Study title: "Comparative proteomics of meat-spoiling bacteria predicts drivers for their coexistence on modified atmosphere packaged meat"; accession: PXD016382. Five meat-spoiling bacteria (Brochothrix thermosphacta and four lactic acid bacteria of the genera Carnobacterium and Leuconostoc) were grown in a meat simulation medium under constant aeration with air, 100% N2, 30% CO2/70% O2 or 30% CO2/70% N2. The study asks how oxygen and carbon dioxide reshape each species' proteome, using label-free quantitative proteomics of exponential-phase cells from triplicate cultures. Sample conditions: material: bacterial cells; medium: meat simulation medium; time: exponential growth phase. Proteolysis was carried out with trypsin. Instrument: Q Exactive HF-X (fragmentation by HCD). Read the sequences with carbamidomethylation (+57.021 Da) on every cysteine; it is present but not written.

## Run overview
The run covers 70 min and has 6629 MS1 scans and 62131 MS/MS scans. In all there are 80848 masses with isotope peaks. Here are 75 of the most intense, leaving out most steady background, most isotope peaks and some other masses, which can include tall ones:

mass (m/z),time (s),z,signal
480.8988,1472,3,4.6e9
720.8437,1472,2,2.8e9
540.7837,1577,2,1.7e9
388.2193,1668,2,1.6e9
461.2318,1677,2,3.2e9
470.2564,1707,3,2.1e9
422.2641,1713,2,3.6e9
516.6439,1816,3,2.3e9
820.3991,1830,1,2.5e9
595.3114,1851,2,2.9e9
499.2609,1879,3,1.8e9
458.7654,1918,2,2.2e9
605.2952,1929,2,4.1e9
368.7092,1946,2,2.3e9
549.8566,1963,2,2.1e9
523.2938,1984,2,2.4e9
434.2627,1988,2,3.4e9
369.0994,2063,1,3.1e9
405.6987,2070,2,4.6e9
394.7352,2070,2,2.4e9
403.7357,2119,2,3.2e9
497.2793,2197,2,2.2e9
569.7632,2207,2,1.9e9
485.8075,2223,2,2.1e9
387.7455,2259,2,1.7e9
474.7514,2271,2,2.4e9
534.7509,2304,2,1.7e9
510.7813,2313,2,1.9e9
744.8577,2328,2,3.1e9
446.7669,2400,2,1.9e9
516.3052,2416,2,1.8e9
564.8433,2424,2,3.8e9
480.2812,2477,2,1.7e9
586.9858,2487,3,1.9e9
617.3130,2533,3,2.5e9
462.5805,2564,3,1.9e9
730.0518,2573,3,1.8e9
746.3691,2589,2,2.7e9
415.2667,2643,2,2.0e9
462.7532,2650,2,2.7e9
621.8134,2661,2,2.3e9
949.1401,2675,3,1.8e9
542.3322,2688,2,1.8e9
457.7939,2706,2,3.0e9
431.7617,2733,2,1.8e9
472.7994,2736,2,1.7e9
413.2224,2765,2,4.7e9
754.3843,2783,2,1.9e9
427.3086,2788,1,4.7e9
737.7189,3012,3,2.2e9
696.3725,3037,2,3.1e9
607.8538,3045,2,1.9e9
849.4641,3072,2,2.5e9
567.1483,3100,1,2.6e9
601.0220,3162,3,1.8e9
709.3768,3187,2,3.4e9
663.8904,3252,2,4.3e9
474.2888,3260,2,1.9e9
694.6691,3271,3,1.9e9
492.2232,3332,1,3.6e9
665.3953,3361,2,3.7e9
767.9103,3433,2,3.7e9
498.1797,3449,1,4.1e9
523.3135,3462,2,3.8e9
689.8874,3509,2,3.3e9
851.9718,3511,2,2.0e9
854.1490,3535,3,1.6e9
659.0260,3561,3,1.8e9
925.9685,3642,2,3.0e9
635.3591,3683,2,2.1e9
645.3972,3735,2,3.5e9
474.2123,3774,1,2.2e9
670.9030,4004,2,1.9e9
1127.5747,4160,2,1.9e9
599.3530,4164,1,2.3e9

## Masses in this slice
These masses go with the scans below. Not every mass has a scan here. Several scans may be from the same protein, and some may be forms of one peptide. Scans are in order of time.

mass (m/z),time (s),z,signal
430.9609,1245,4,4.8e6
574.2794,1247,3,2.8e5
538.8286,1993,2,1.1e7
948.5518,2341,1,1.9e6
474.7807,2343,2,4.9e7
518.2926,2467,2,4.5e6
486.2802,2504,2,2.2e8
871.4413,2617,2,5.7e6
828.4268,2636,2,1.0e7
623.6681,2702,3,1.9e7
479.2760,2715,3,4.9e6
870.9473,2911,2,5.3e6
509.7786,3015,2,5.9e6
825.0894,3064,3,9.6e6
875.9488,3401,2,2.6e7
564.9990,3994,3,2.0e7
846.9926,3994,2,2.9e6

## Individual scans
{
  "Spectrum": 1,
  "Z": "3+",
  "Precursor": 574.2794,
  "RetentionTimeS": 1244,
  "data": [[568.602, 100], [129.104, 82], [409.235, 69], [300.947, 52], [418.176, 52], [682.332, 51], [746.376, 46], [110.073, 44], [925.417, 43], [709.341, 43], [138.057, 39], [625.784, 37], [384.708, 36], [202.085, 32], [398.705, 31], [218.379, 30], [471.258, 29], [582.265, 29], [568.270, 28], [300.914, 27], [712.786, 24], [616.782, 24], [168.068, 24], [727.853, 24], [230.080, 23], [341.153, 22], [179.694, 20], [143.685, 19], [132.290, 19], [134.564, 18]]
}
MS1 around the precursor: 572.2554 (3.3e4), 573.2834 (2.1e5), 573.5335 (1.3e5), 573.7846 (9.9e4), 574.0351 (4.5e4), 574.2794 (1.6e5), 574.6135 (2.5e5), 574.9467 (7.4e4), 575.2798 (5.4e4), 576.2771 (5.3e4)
Top hit: NDKLSTHSEGNEPHR
Estimated confidence: 0.99
Ions assigned: [(110.073, "imm(H)"), (202.085, "a2"), (230.080, "b2"), (341.153, "b3-17"), (398.705, "b7^2"), (409.235, "y3"), (471.258, "b4"), (568.270, "parent-18^3"), (568.602, "parent-17^3"), (582.265, "y10^2"), (616.782, "y11-18^2"), (625.784, "y11^2"), (682.332, "y12^2"), (709.341, "y6"), (746.376, "y13^2"), (925.417, "y8")]

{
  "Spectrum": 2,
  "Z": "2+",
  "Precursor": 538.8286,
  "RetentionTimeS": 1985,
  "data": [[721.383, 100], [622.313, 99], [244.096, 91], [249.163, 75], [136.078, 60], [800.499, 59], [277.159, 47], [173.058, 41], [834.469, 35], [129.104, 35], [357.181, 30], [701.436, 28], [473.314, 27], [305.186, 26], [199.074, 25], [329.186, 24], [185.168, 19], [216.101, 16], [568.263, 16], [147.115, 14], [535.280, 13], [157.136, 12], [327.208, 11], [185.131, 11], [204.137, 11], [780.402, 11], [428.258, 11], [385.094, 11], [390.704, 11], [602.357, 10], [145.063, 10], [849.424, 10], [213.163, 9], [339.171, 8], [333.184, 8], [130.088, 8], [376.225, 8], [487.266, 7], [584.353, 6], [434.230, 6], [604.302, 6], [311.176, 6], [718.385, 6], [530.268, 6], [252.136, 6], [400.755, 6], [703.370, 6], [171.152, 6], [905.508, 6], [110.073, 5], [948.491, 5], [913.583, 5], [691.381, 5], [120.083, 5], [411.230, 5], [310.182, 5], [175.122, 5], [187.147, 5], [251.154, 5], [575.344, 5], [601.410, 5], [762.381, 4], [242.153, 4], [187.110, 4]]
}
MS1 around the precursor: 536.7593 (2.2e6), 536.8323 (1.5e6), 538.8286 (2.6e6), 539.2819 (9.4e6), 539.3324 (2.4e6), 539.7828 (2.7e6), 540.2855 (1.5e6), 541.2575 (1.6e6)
Top hit: YLVVEPTKK
Estimated confidence: 0.99
Ions assigned: [(129.104, "y1-18"), (130.088, "y1-17"), (136.078, "imm(Y)"), (147.115, "y1"), (249.163, "a2"), (277.159, "b2"), (327.208, "internal PTK"), (376.225, "b3"), (400.755, "y7^2"), (473.314, "y4"), (584.353, "y5-18"), (602.357, "y5"), (800.499, "y7"), (913.583, "y8")]

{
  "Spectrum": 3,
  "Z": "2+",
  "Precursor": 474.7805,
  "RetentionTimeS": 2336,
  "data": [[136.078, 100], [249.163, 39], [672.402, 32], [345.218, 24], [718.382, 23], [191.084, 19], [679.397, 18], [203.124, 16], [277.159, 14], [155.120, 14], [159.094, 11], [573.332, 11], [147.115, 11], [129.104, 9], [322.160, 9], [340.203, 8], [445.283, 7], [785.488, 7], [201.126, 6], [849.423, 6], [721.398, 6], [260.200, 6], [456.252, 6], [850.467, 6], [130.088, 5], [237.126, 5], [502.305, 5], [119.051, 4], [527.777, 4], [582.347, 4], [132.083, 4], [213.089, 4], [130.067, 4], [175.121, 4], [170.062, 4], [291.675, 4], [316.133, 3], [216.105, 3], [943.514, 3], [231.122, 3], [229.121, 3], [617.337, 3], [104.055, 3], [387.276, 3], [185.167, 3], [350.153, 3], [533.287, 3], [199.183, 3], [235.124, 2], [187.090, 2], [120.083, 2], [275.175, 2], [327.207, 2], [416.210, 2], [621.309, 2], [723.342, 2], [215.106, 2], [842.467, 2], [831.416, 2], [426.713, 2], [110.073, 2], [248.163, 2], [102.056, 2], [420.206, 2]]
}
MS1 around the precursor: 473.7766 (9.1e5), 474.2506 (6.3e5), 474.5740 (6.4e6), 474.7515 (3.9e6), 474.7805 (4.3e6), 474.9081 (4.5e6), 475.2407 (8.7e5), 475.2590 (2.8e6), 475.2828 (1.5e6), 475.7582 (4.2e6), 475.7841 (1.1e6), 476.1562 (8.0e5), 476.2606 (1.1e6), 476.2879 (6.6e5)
Relative to scan 2, the neutral mass is about 128.10 Da lighter. Recurring here: that scan's b2 and y1. Shifted by that mass: scan 2's y4 to 345.218 (y3 here), y7 to 672.402 (y6 here), y8 to 785.488 (y7 here).
Top hit: YLVVEPTK
Estimated confidence: 0.99
Ions assigned: [(102.056, "imm(E)"), (129.104, "y1-18"), (130.088, "y1-17"), (136.078, "imm(Y)"), (147.115, "y1"), (229.121, "y4-17^2"), (248.163, "y2"), (249.163, "a2"), (277.159, "b2"), (327.207, "y3-18"), (345.218, "y3"), (456.252, "y4-18"), (573.332, "y5"), (672.402, "y6"), (785.488, "y7")]
Apparently also in the isolation window: YWETYPHGQLK, charge 3, m/z 474.57; its peaks: y2 260.200, b2 350.153, y4 445.283, y5 582.347, y6 679.397, y7 842.467, y8 943.514

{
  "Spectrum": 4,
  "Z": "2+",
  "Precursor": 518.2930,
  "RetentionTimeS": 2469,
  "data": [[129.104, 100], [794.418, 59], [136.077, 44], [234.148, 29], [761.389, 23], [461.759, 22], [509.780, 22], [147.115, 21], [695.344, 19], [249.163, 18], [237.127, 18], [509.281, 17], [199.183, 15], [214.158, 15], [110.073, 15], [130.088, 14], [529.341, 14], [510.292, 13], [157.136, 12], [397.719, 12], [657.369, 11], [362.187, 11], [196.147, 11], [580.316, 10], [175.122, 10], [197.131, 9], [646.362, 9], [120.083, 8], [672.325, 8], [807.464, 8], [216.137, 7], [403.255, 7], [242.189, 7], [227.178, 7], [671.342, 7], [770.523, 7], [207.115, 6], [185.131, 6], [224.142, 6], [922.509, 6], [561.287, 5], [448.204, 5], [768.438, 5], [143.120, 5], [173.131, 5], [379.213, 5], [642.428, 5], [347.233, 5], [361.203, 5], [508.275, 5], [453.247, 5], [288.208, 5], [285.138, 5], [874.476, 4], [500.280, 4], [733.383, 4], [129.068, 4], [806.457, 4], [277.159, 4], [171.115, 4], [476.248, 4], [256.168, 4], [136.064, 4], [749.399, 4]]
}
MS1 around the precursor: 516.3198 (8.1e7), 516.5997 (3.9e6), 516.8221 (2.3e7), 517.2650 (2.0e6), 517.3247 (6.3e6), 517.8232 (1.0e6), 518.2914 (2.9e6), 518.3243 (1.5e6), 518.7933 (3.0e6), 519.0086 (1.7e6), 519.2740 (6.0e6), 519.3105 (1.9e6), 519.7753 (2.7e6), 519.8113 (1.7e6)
Top hit: QIHFYISK
Estimated confidence: 0.85
Other possibilities: QIHFYLSK (0.10)
Ions assigned, assuming the first: [(110.073, "imm(H)"), (120.083, "imm(F)"), (129.104, "y1-18"), (130.088, "y1-17"), (136.077, "imm(Y)"), (147.115, "y1"), (214.158, "a2"), (216.137, "y2-18"), (224.142, "b2-18"), (234.148, "y2"), (249.163, "internal YI-28"), (277.159, "internal YI"), (285.138, "internal HF"), (347.233, "y3"), (361.203, "b3-18"), (362.187, "b3-17"), (379.213, "b3"), (397.719, "y6^2"), (448.204, "internal HFY"), (508.275, "b4-18"), (509.281, "parent-18^2"), (509.780, "parent-17^2"), (561.287, "internal IHFY"), (657.369, "y5"), (671.342, "b5-18"), (672.325, "b5-17")]

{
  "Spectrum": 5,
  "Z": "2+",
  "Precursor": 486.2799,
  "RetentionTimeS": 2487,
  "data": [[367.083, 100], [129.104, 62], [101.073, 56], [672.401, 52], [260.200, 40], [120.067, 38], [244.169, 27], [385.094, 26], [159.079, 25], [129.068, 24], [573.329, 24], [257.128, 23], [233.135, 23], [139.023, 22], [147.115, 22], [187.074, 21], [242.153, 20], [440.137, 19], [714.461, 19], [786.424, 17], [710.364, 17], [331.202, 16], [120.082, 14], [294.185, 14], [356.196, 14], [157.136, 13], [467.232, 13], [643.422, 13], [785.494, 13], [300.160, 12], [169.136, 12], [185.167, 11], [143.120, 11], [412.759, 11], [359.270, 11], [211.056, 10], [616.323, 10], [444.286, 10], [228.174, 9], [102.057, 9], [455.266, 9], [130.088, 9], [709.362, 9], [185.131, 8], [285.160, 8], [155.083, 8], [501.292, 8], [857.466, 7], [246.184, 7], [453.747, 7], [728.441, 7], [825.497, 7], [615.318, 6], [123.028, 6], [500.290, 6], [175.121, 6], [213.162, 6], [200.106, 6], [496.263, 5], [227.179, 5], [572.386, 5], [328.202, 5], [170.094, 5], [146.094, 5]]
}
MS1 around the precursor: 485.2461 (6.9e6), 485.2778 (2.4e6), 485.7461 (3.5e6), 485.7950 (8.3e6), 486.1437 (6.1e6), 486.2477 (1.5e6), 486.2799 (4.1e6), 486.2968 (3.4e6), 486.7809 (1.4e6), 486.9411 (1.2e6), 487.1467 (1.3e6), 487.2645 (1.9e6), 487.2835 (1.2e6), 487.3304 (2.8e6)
Top hit: DAIVEISPK
Estimated confidence: 0.99
Ions assigned: [(102.057, "imm(E)"), (129.104, "y1-18"), (130.088, "y1-17"), (147.115, "y1"), (159.079, "a2"), (187.074, "b2"), (244.169, "y2"), (300.160, "b3"), (331.202, "y3"), (444.286, "y4"), (573.329, "y5"), (672.401, "y6"), (785.494, "y7")]
Apparently also in the isolation window: GAQAANVVKL, charge 2, m/z 485.79; its peaks: b2 129.068, b3 257.128, y2 260.200, y3 359.270, y5 572.386, y6 643.422, y7 714.461

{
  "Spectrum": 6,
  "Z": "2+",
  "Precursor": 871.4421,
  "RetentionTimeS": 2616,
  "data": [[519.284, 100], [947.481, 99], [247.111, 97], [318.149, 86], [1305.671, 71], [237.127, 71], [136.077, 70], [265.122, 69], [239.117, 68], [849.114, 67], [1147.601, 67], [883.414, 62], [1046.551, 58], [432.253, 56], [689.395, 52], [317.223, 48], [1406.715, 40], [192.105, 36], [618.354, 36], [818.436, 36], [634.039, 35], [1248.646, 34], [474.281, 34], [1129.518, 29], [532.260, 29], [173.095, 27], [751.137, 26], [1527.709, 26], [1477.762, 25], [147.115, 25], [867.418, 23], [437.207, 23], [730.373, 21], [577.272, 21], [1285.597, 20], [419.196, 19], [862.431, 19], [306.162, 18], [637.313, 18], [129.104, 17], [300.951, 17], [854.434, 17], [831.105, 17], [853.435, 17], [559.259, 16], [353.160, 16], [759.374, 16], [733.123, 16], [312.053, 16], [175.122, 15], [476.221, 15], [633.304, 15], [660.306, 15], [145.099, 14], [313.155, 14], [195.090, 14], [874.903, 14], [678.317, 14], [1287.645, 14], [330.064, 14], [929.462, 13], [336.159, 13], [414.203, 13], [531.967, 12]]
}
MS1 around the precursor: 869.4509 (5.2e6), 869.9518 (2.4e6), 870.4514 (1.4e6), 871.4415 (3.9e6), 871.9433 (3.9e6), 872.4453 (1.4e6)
Top hit: YTATGTTVEEAVSN(+0.98)GLK
Estimated confidence: 0.99
Ions assigned: [(129.104, "y1-18"), (136.077, "imm(Y)"), (145.099, "internal TA-28"), (147.115, "y1"), (173.095, "internal TA"), (237.127, "a2"), (247.111, "b2-18"), (265.122, "b2"), (317.223, "y3"), (318.149, "b3-18"), (336.159, "b3"), (419.196, "b4-18"), (432.253, "y4"), (437.207, "b4"), (476.221, "b5-18"), (519.284, "y5"), (577.272, "b6-18"), (618.354, "y6"), (678.317, "b7-18"), (689.395, "y7"), (730.373, "y15-18^2"), (818.436, "y8"), (862.431, "parent-18^2"), (929.462, "y9-18"), (947.481, "y9"), (1046.551, "y10"), (1147.601, "y11"), (1248.646, "y12"), (1305.671, "y13"), (1406.715, "y14"), (1477.762, "y15")]

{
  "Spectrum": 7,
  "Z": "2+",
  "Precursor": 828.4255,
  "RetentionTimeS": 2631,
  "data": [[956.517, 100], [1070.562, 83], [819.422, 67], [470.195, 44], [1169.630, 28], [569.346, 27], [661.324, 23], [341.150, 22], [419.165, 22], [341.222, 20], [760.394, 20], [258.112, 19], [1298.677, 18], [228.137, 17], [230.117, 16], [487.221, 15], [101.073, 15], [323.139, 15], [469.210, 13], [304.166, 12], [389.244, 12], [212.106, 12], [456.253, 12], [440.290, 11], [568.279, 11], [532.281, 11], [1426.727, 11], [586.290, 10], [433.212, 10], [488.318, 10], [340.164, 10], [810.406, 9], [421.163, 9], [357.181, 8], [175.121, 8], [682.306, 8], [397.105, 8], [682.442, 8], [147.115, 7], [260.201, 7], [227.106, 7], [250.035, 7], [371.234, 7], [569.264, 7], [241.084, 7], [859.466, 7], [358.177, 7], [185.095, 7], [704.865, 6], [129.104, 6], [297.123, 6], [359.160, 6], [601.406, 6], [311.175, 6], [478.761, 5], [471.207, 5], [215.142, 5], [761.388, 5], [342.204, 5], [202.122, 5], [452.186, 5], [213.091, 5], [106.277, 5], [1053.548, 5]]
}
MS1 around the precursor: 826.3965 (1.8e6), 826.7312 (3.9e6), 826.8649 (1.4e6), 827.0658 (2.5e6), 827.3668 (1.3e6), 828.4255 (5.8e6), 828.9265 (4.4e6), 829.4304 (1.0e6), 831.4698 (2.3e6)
Top hit: QTQEVNPVVEVEER
Estimated confidence: 0.99
Ions assigned: [(101.073, "a1"), (175.121, "y1"), (202.122, "a2"), (212.106, "b2-18"), (213.091, "b2-17"), (230.117, "b2"), (258.112, "internal QE"), (304.166, "y2"), (311.175, "internal VNP"), (340.164, "b3-18"), (341.150, "b3-17"), (357.181, "internal QEV"), (358.177, "b3"), (359.160, "internal TQE"), (433.212, "y3"), (469.210, "b4-18"), (470.195, "b4-17"), (478.761, "y8^2"), (487.221, "b4"), (532.281, "y4"), (568.279, "b5-18"), (569.264, "b5-17"), (586.290, "b5"), (661.324, "y5"), (704.865, "y12-18^2"), (760.394, "y6"), (819.422, "parent-18^2"), (859.466, "y7"), (956.517, "y8"), (1070.562, "y9"), (1169.630, "y10"), (1298.677, "y11"), (1426.727, "y12")]

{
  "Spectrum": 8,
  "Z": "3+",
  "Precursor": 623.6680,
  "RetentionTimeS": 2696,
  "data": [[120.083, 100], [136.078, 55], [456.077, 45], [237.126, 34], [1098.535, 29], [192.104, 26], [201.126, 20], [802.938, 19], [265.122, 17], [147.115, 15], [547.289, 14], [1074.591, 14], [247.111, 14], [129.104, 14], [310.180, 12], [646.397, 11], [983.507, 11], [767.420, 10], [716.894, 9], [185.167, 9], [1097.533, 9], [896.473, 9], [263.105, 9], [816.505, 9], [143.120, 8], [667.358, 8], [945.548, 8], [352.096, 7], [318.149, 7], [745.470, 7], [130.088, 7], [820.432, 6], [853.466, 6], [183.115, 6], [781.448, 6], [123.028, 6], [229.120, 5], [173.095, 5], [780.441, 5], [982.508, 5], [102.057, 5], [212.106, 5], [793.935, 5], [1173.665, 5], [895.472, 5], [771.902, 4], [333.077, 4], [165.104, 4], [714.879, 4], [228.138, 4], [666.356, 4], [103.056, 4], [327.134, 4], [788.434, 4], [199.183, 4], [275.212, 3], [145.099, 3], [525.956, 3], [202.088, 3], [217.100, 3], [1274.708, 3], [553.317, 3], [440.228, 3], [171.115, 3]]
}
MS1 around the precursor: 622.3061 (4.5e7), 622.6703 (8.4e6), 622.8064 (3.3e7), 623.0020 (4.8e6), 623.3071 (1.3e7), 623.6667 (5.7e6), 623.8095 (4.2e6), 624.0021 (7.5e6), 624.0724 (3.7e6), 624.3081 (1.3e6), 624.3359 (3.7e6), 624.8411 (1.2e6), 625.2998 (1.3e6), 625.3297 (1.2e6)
Compared with scan 6, the neutral mass is about 127.11 Da heavier. Recurring here: that scan's b2 and y1. Moved by the same mass: scan 6's y5 to 646.397 (y6 here), y6 to 745.470 (y7 here), y7 to 816.505 (y8 here), y8 to 945.548 (y9 here), y9 to 1074.591 (y10 here).
Top hit: YTATGTTVEEAVSNGLKK
Estimated confidence: 0.99
Ions assigned: [(102.057, "imm(E)"), (129.104, "y1-18"), (130.088, "y1-17"), (136.078, "imm(Y)"), (147.115, "y1"), (237.126, "a2"), (247.111, "b2-18"), (265.122, "b2"), (275.212, "y2"), (318.149, "b3-18"), (646.397, "y6"), (716.894, "y14^2"), (745.470, "y7"), (767.420, "y15^2"), (793.935, "y16-18^2"), (802.938, "y16^2"), (816.505, "y8"), (853.466, "y17^2"), (945.548, "y9"), (1074.591, "y10"), (1173.665, "y11"), (1274.708, "y12")]

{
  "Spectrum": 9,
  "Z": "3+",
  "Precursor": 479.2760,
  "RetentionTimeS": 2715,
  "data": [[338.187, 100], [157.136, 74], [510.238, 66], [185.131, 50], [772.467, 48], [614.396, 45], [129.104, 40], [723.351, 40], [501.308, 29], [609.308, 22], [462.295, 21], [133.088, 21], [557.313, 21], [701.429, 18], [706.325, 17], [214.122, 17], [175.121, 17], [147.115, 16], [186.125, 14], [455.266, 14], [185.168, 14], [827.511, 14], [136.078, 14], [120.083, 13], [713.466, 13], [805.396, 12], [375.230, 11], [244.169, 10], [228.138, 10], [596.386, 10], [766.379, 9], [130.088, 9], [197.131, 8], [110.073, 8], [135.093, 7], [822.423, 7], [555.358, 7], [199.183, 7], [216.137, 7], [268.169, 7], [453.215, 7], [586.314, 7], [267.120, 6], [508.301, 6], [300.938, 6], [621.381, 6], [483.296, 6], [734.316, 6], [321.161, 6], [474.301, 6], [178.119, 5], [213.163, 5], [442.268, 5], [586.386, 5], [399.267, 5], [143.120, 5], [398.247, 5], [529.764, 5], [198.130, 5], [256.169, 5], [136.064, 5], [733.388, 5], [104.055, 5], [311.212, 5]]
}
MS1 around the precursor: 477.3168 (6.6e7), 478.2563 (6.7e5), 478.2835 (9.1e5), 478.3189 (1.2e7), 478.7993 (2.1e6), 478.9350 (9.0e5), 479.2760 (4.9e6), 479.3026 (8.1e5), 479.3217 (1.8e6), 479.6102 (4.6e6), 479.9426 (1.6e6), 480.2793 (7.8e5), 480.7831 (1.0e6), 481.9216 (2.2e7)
Top hit: SKLTAIVNVGDYR
Estimated confidence: 0.98
Ions assigned: [(136.078, "imm(Y)"), (157.136, "internal AI-28"), (175.121, "y1"), (185.131, "internal AI"), (185.168, "internal IV-28"), (186.125, "internal VN-28"), (213.163, "internal IV"), (214.122, "internal VN"), (216.137, "b2"), (311.212, "b3-18"), (321.161, "y2-17"), (338.187, "y2"), (398.247, "internal AIVN"), (399.267, "internal LTAI"), (453.215, "y3"), (483.296, "b5-18"), (501.308, "b5"), (510.238, "y4"), (596.386, "b6-18"), (609.308, "y5"), (614.396, "b6"), (706.325, "y6-17"), (713.466, "b7"), (723.351, "y6"), (805.396, "y7-17"), (822.423, "y7"), (827.511, "b8")]

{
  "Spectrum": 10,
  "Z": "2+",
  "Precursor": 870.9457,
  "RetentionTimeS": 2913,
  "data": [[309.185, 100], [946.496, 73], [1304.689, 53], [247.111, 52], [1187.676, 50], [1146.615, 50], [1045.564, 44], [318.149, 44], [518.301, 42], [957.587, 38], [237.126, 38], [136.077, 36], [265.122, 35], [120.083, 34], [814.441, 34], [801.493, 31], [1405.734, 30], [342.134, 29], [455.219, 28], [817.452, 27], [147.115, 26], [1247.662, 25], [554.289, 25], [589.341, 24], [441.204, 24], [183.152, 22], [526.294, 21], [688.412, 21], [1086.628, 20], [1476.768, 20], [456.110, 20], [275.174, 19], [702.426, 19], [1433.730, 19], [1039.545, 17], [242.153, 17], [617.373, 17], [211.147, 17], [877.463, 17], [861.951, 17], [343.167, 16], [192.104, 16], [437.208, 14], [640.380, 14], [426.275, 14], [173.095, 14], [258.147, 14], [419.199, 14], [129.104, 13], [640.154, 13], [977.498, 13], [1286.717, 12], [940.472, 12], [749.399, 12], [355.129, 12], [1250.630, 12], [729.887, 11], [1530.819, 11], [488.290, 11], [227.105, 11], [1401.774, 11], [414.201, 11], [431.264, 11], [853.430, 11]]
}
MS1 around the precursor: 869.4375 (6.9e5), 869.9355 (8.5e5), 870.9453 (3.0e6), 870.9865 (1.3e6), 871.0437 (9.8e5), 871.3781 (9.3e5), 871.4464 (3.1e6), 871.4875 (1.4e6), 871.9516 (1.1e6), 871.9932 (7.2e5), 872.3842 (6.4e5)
Relative to scan 6, this peptide measures about 0.99 Da lighter. Shared peaks include scan 6's b2, b4 and y1. Moved by the same mass: scan 6's y4 to 431.264, y5 to 518.301, y6 to 617.373, y7 to 688.412, y8 to 817.452.
Top hit: YTATGTTVEEAVSNGLK
Estimated confidence: 0.99
Ions assigned: [(129.104, "y1-18"), (136.077, "imm(Y)"), (147.115, "y1"), (173.095, "internal TA"), (237.126, "a2"), (247.111, "b2-18"), (258.147, "internal AVS"), (265.122, "b2"), (318.149, "b3-18"), (419.199, "b4-18"), (431.264, "y4"), (437.208, "b4"), (518.301, "y5"), (617.373, "y6"), (688.412, "y7"), (729.887, "y15-18^2"), (817.452, "y8"), (861.951, "parent-18^2"), (946.496, "y9"), (1045.564, "y10"), (1146.615, "y11"), (1247.662, "y12"), (1304.689, "y13"), (1405.734, "y14"), (1476.768, "y15")]
Apparently also in the isolation window: LPEDVTEGVVITNVQK, charge 2, m/z 870.99; its peaks: b2 211.147, y2 275.174, b4 455.219, y4 488.290, b5 554.289, y5 589.341, y6 702.426, y7 801.493, b9 940.472, y9 957.587, b10 1039.545, y10 1086.628, y11 1187.676, y13 1401.774, y14 1530.819

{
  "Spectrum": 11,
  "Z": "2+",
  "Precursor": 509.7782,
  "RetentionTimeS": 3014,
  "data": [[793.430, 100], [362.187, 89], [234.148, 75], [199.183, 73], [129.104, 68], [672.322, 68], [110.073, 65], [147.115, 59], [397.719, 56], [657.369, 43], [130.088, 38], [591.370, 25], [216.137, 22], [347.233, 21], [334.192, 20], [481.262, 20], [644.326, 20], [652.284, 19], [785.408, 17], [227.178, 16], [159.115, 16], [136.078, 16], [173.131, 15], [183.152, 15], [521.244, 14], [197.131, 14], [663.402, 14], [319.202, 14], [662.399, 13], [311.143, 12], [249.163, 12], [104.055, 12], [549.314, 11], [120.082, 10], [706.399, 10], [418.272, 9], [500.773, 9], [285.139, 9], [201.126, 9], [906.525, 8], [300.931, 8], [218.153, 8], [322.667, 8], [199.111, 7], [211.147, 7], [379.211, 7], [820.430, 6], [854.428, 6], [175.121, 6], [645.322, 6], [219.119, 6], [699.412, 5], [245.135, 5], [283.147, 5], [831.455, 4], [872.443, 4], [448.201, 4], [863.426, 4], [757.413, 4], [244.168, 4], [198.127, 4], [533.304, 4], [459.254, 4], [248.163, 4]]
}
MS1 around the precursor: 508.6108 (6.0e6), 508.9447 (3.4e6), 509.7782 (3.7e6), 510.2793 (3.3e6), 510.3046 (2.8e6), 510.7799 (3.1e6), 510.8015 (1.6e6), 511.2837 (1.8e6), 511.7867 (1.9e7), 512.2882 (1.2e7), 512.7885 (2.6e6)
Compared with scan 4, the neutral mass is about 17.03 Da lighter. Recurring here: that scan's y1, y2, y3, y5 and y6^2. Moved by the same mass: that scan's b3 to 362.187.
Top hit: (-17.03)-QIHFYISK
Estimated confidence: 0.85
Other possibilities: (-17.03)-QIHFYLSK (0.10)
Ions assigned, assuming the first: [(110.073, "imm(H)"), (120.082, "imm(F)"), (129.104, "y1-18"), (130.088, "y1-17"), (136.078, "imm(Y)"), (147.115, "y1"), (173.131, "internal IS-28"), (197.131, "a2"), (201.126, "internal IS"), (216.137, "y2-18"), (234.148, "y2"), (283.147, "internal FY-28"), (285.139, "internal HF"), (311.143, "internal FY"), (334.192, "a3"), (347.233, "y3"), (362.187, "b3"), (397.719, "y6^2"), (448.201, "internal HFY"), (500.773, "parent-18^2"), (644.326, "a5"), (657.369, "y5"), (672.322, "b5"), (757.413, "a6"), (785.408, "b6"), (854.428, "b7-18"), (872.443, "b7")]
Apparently also in the isolation window: KNYDMPIIMVTAK, charge 3, m/z 508.61; its peaks: y2 218.153, y3 319.202, y4 418.272, b4 521.244, y5 549.314, b5 652.284, y6 662.399

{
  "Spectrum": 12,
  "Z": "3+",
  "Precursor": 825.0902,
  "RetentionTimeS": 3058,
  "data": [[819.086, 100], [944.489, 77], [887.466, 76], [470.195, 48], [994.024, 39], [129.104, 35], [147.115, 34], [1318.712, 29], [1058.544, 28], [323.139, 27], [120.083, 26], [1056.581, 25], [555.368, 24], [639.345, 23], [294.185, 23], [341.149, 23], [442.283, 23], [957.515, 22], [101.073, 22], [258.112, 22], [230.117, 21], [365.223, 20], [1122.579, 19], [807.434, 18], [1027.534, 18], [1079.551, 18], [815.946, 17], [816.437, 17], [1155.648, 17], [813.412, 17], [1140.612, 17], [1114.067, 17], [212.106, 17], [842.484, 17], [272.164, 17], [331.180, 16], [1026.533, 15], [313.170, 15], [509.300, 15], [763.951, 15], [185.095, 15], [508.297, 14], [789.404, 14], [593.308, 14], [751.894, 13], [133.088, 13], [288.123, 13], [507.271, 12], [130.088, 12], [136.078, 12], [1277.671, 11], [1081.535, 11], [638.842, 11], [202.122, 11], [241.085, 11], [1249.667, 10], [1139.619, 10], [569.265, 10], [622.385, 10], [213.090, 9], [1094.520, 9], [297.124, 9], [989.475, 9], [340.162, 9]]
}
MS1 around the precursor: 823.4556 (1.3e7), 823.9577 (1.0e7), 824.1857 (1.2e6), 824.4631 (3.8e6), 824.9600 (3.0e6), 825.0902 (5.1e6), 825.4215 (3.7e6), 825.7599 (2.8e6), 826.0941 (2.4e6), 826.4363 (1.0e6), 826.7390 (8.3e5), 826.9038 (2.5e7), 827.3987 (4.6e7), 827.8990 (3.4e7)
Top hit: QTQEVNPVVEVEERNDEIAFK
Estimated confidence: 0.90
Ions assigned: [(101.073, "a1"), (120.083, "imm(F)"), (129.104, "y1-18"), (130.088, "y1-17"), (147.115, "y1"), (202.122, "a2"), (212.106, "b2-18"), (213.090, "b2-17"), (230.117, "b2"), (258.112, "internal QE"), (294.185, "y2"), (341.149, "b3-17"), (365.223, "y3"), (470.195, "b4-17"), (569.265, "b5-17"), (789.404, "y13^2"), (819.086, "parent-18^3"), (887.466, "y15^2"), (944.489, "y16^2"), (989.475, "b17-18^2"), (994.024, "y17^2"), (1058.544, "y18^2"), (1081.535, "b19-18^2"), (1114.067, "y19-17^2"), (1122.579, "y19^2")]

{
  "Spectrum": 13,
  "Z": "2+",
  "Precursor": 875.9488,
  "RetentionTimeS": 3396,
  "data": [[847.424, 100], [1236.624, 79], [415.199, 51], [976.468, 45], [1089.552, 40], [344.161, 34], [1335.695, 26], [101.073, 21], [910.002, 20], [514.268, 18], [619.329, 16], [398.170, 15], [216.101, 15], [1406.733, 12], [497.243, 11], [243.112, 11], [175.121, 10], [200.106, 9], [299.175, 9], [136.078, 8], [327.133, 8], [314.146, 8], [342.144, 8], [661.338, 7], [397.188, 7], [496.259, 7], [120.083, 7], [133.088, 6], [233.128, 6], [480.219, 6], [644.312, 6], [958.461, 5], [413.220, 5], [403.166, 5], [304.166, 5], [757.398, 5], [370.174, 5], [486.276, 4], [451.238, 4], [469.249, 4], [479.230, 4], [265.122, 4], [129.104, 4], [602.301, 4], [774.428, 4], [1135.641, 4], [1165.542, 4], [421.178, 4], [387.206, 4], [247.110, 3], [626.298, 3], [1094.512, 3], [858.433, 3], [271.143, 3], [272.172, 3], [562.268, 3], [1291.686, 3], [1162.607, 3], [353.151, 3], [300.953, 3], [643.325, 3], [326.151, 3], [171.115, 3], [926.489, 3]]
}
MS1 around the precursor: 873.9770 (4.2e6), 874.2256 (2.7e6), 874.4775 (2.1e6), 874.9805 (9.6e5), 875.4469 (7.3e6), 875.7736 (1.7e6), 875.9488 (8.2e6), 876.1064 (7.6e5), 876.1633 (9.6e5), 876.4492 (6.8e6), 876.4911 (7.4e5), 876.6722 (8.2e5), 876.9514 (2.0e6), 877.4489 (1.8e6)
Top hit: TNQAVFLEPMPAFER isolated at M+1
Estimated confidence: 0.99
Ions assigned: [(101.073, "imm(Q)"), (120.083, "imm(F)"), (171.115, "internal AV"), (175.121, "y1"), (200.106, "internal QA"), (216.101, "b2"), (243.112, "internal NQ"), (299.175, "internal QAV"), (304.166, "y2"), (326.151, "b3-18"), (327.133, "b3-17"), (344.161, "b3"), (387.206, "a4"), (397.188, "b4-18"), (398.170, "b4-17"), (413.220, "internal NQAV"), (415.199, "b4"), (451.238, "y3"), (480.219, "y8-17^2"), (486.276, "a5"), (496.259, "b5-18"), (497.243, "b5-17"), (514.268, "b5"), (602.301, "y5-17"), (619.329, "y5"), (643.325, "b6-18"), (644.312, "b6-17"), (661.338, "b6"), (757.398, "b7-17"), (774.428, "b7"), (847.424, "y7"), (958.461, "y8-18"), (976.468, "y8"), (1089.552, "y9"), (1236.624, "y10"), (1335.695, "y11"), (1406.733, "y12")]

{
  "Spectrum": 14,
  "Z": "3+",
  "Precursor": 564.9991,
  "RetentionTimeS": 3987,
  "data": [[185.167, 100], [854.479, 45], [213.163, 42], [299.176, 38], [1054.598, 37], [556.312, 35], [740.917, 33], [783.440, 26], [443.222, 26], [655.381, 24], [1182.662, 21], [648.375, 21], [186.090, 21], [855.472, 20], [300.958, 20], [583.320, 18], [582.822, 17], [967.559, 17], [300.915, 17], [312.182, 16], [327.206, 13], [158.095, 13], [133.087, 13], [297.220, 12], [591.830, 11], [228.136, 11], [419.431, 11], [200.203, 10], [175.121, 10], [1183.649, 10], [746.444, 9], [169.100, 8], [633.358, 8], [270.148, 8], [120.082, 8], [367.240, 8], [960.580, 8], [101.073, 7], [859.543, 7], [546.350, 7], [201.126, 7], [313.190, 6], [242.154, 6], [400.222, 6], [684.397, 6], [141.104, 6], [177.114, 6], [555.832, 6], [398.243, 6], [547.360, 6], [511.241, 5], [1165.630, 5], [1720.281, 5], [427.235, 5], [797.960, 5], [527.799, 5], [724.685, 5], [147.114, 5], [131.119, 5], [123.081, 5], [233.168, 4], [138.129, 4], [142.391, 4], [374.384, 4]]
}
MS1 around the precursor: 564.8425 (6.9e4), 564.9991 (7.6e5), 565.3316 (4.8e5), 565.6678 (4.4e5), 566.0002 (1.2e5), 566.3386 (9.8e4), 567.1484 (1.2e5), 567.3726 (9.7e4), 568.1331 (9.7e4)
Top hit: VLNALQSLAQVLMHR
Estimated confidence: 0.99
Ions assigned: [(101.073, "imm(Q)"), (158.095, "y1-17"), (175.121, "y1"), (185.167, "a2"), (186.090, "internal NA"), (201.126, "internal SL"), (213.163, "b2"), (228.136, "internal LN"), (242.154, "internal LQ"), (270.148, "y4-17^2"), (299.176, "internal LNA"), (312.182, "y2"), (313.190, "internal ALQ"), (327.206, "b3"), (398.243, "b4"), (400.222, "internal ALQS"), (427.235, "internal NALQ"), (443.222, "y3"), (527.799, "y9^2"), (556.312, "y4"), (582.822, "y10-18^2"), (583.320, "y10-17^2"), (591.830, "y10^2"), (648.375, "y11^2"), (655.381, "y5"), (740.917, "y13^2"), (783.440, "y6"), (854.479, "y7"), (967.559, "y8"), (1054.598, "y9"), (1165.630, "y10-17"), (1182.662, "y10")]

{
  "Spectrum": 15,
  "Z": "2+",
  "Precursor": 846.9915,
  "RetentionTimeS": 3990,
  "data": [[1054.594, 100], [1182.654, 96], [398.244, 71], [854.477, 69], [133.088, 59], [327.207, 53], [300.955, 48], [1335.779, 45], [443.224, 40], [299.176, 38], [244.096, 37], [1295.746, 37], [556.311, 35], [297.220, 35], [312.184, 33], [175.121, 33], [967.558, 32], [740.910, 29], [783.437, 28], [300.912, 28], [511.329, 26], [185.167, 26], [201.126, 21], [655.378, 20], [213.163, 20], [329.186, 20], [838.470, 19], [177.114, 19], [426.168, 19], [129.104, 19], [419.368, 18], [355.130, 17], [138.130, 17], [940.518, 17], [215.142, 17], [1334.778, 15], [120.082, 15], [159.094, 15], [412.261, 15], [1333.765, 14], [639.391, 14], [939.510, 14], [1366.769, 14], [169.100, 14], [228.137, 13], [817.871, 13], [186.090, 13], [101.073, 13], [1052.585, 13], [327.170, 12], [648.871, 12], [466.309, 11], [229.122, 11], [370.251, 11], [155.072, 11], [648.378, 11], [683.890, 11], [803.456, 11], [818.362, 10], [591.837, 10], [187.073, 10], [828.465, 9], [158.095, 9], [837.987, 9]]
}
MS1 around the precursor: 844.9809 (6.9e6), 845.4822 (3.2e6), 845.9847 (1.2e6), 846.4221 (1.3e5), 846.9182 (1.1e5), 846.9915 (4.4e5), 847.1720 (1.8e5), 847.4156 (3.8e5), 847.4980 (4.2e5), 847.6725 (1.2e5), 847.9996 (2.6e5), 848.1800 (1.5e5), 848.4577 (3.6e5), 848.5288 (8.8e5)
The same neutral mass as scan 14, in a different charge state and at about the same time. Recurring here: scan 14's y6, y7, y8, y9, y10, y10^2, y11^2 and y13^2.
Top hit: VLNALQSLAQVLMHR
Estimated confidence: 0.99
Ions assigned: [(101.073, "imm(Q)"), (158.095, "y1-17"), (175.121, "y1"), (185.167, "a2"), (186.090, "internal NA"), (201.126, "internal SL"), (213.163, "b2"), (228.137, "internal LN"), (299.176, "internal LNA"), (312.184, "y2"), (327.207, "b3"), (329.186, "internal LQS"), (370.251, "a4"), (398.244, "b4"), (412.261, "internal LNAL"), (443.224, "y3"), (511.329, "b5"), (556.311, "y4"), (591.837, "y10^2"), (639.391, "b6"), (648.378, "y11^2"), (655.378, "y5"), (683.890, "y12^2"), (740.910, "y13^2"), (783.437, "y6"), (837.987, "parent-18^2"), (838.470, "parent-17^2"), (854.477, "y7"), (967.558, "y8"), (1054.594, "y9"), (1182.654, "y10"), (1295.746, "y11"), (1366.769, "y12")]

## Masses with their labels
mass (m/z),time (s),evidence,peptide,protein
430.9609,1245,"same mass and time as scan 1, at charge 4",NDKLSTHSEGNEPHR,jag
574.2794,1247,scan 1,NDKLSTHSEGNEPHR,jag
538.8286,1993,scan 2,YLVVEPTKK,jag
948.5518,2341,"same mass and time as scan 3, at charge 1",YLVVEPTK,jag
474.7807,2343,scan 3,YLVVEPTK,jag
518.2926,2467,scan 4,QIHFYISK,jag
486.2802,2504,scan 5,DAIVEISPK,jag
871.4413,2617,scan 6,YTATGTTVEEAVSN(+0.98)GLK,jag
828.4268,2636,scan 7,QTQEVNPVVEVEER,jag
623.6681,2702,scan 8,YTATGTTVEEAVSNGLKK,jag
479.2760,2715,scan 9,SKLTAIVNVGDYR,jag
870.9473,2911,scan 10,YTATGTTVEEAVSNGLK,jag
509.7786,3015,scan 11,(-17.03)-QIHFYISK,jag
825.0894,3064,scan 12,QTQEVNPVVEVEERNDEIAFK,jag
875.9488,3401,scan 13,TNQAVFLEPMPAFER isolated at M+1,jag
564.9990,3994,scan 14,VLNALQSLAQVLMHR,jag
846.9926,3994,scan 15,VLNALQSLAQVLMHR,jag

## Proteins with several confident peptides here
- Scans 1, 2, 3, 4, 5, 6, 7, 8, 9, 10, 11, 12, 13, 14 and 15: 12 peptides of RNA-binding protein KhpB (jag, A0AAW9K8E4). These scans cover residues 4-21, 48-56, 78-98, 145-159, 163-175, 196-210 and 212-243 of its 245 residues.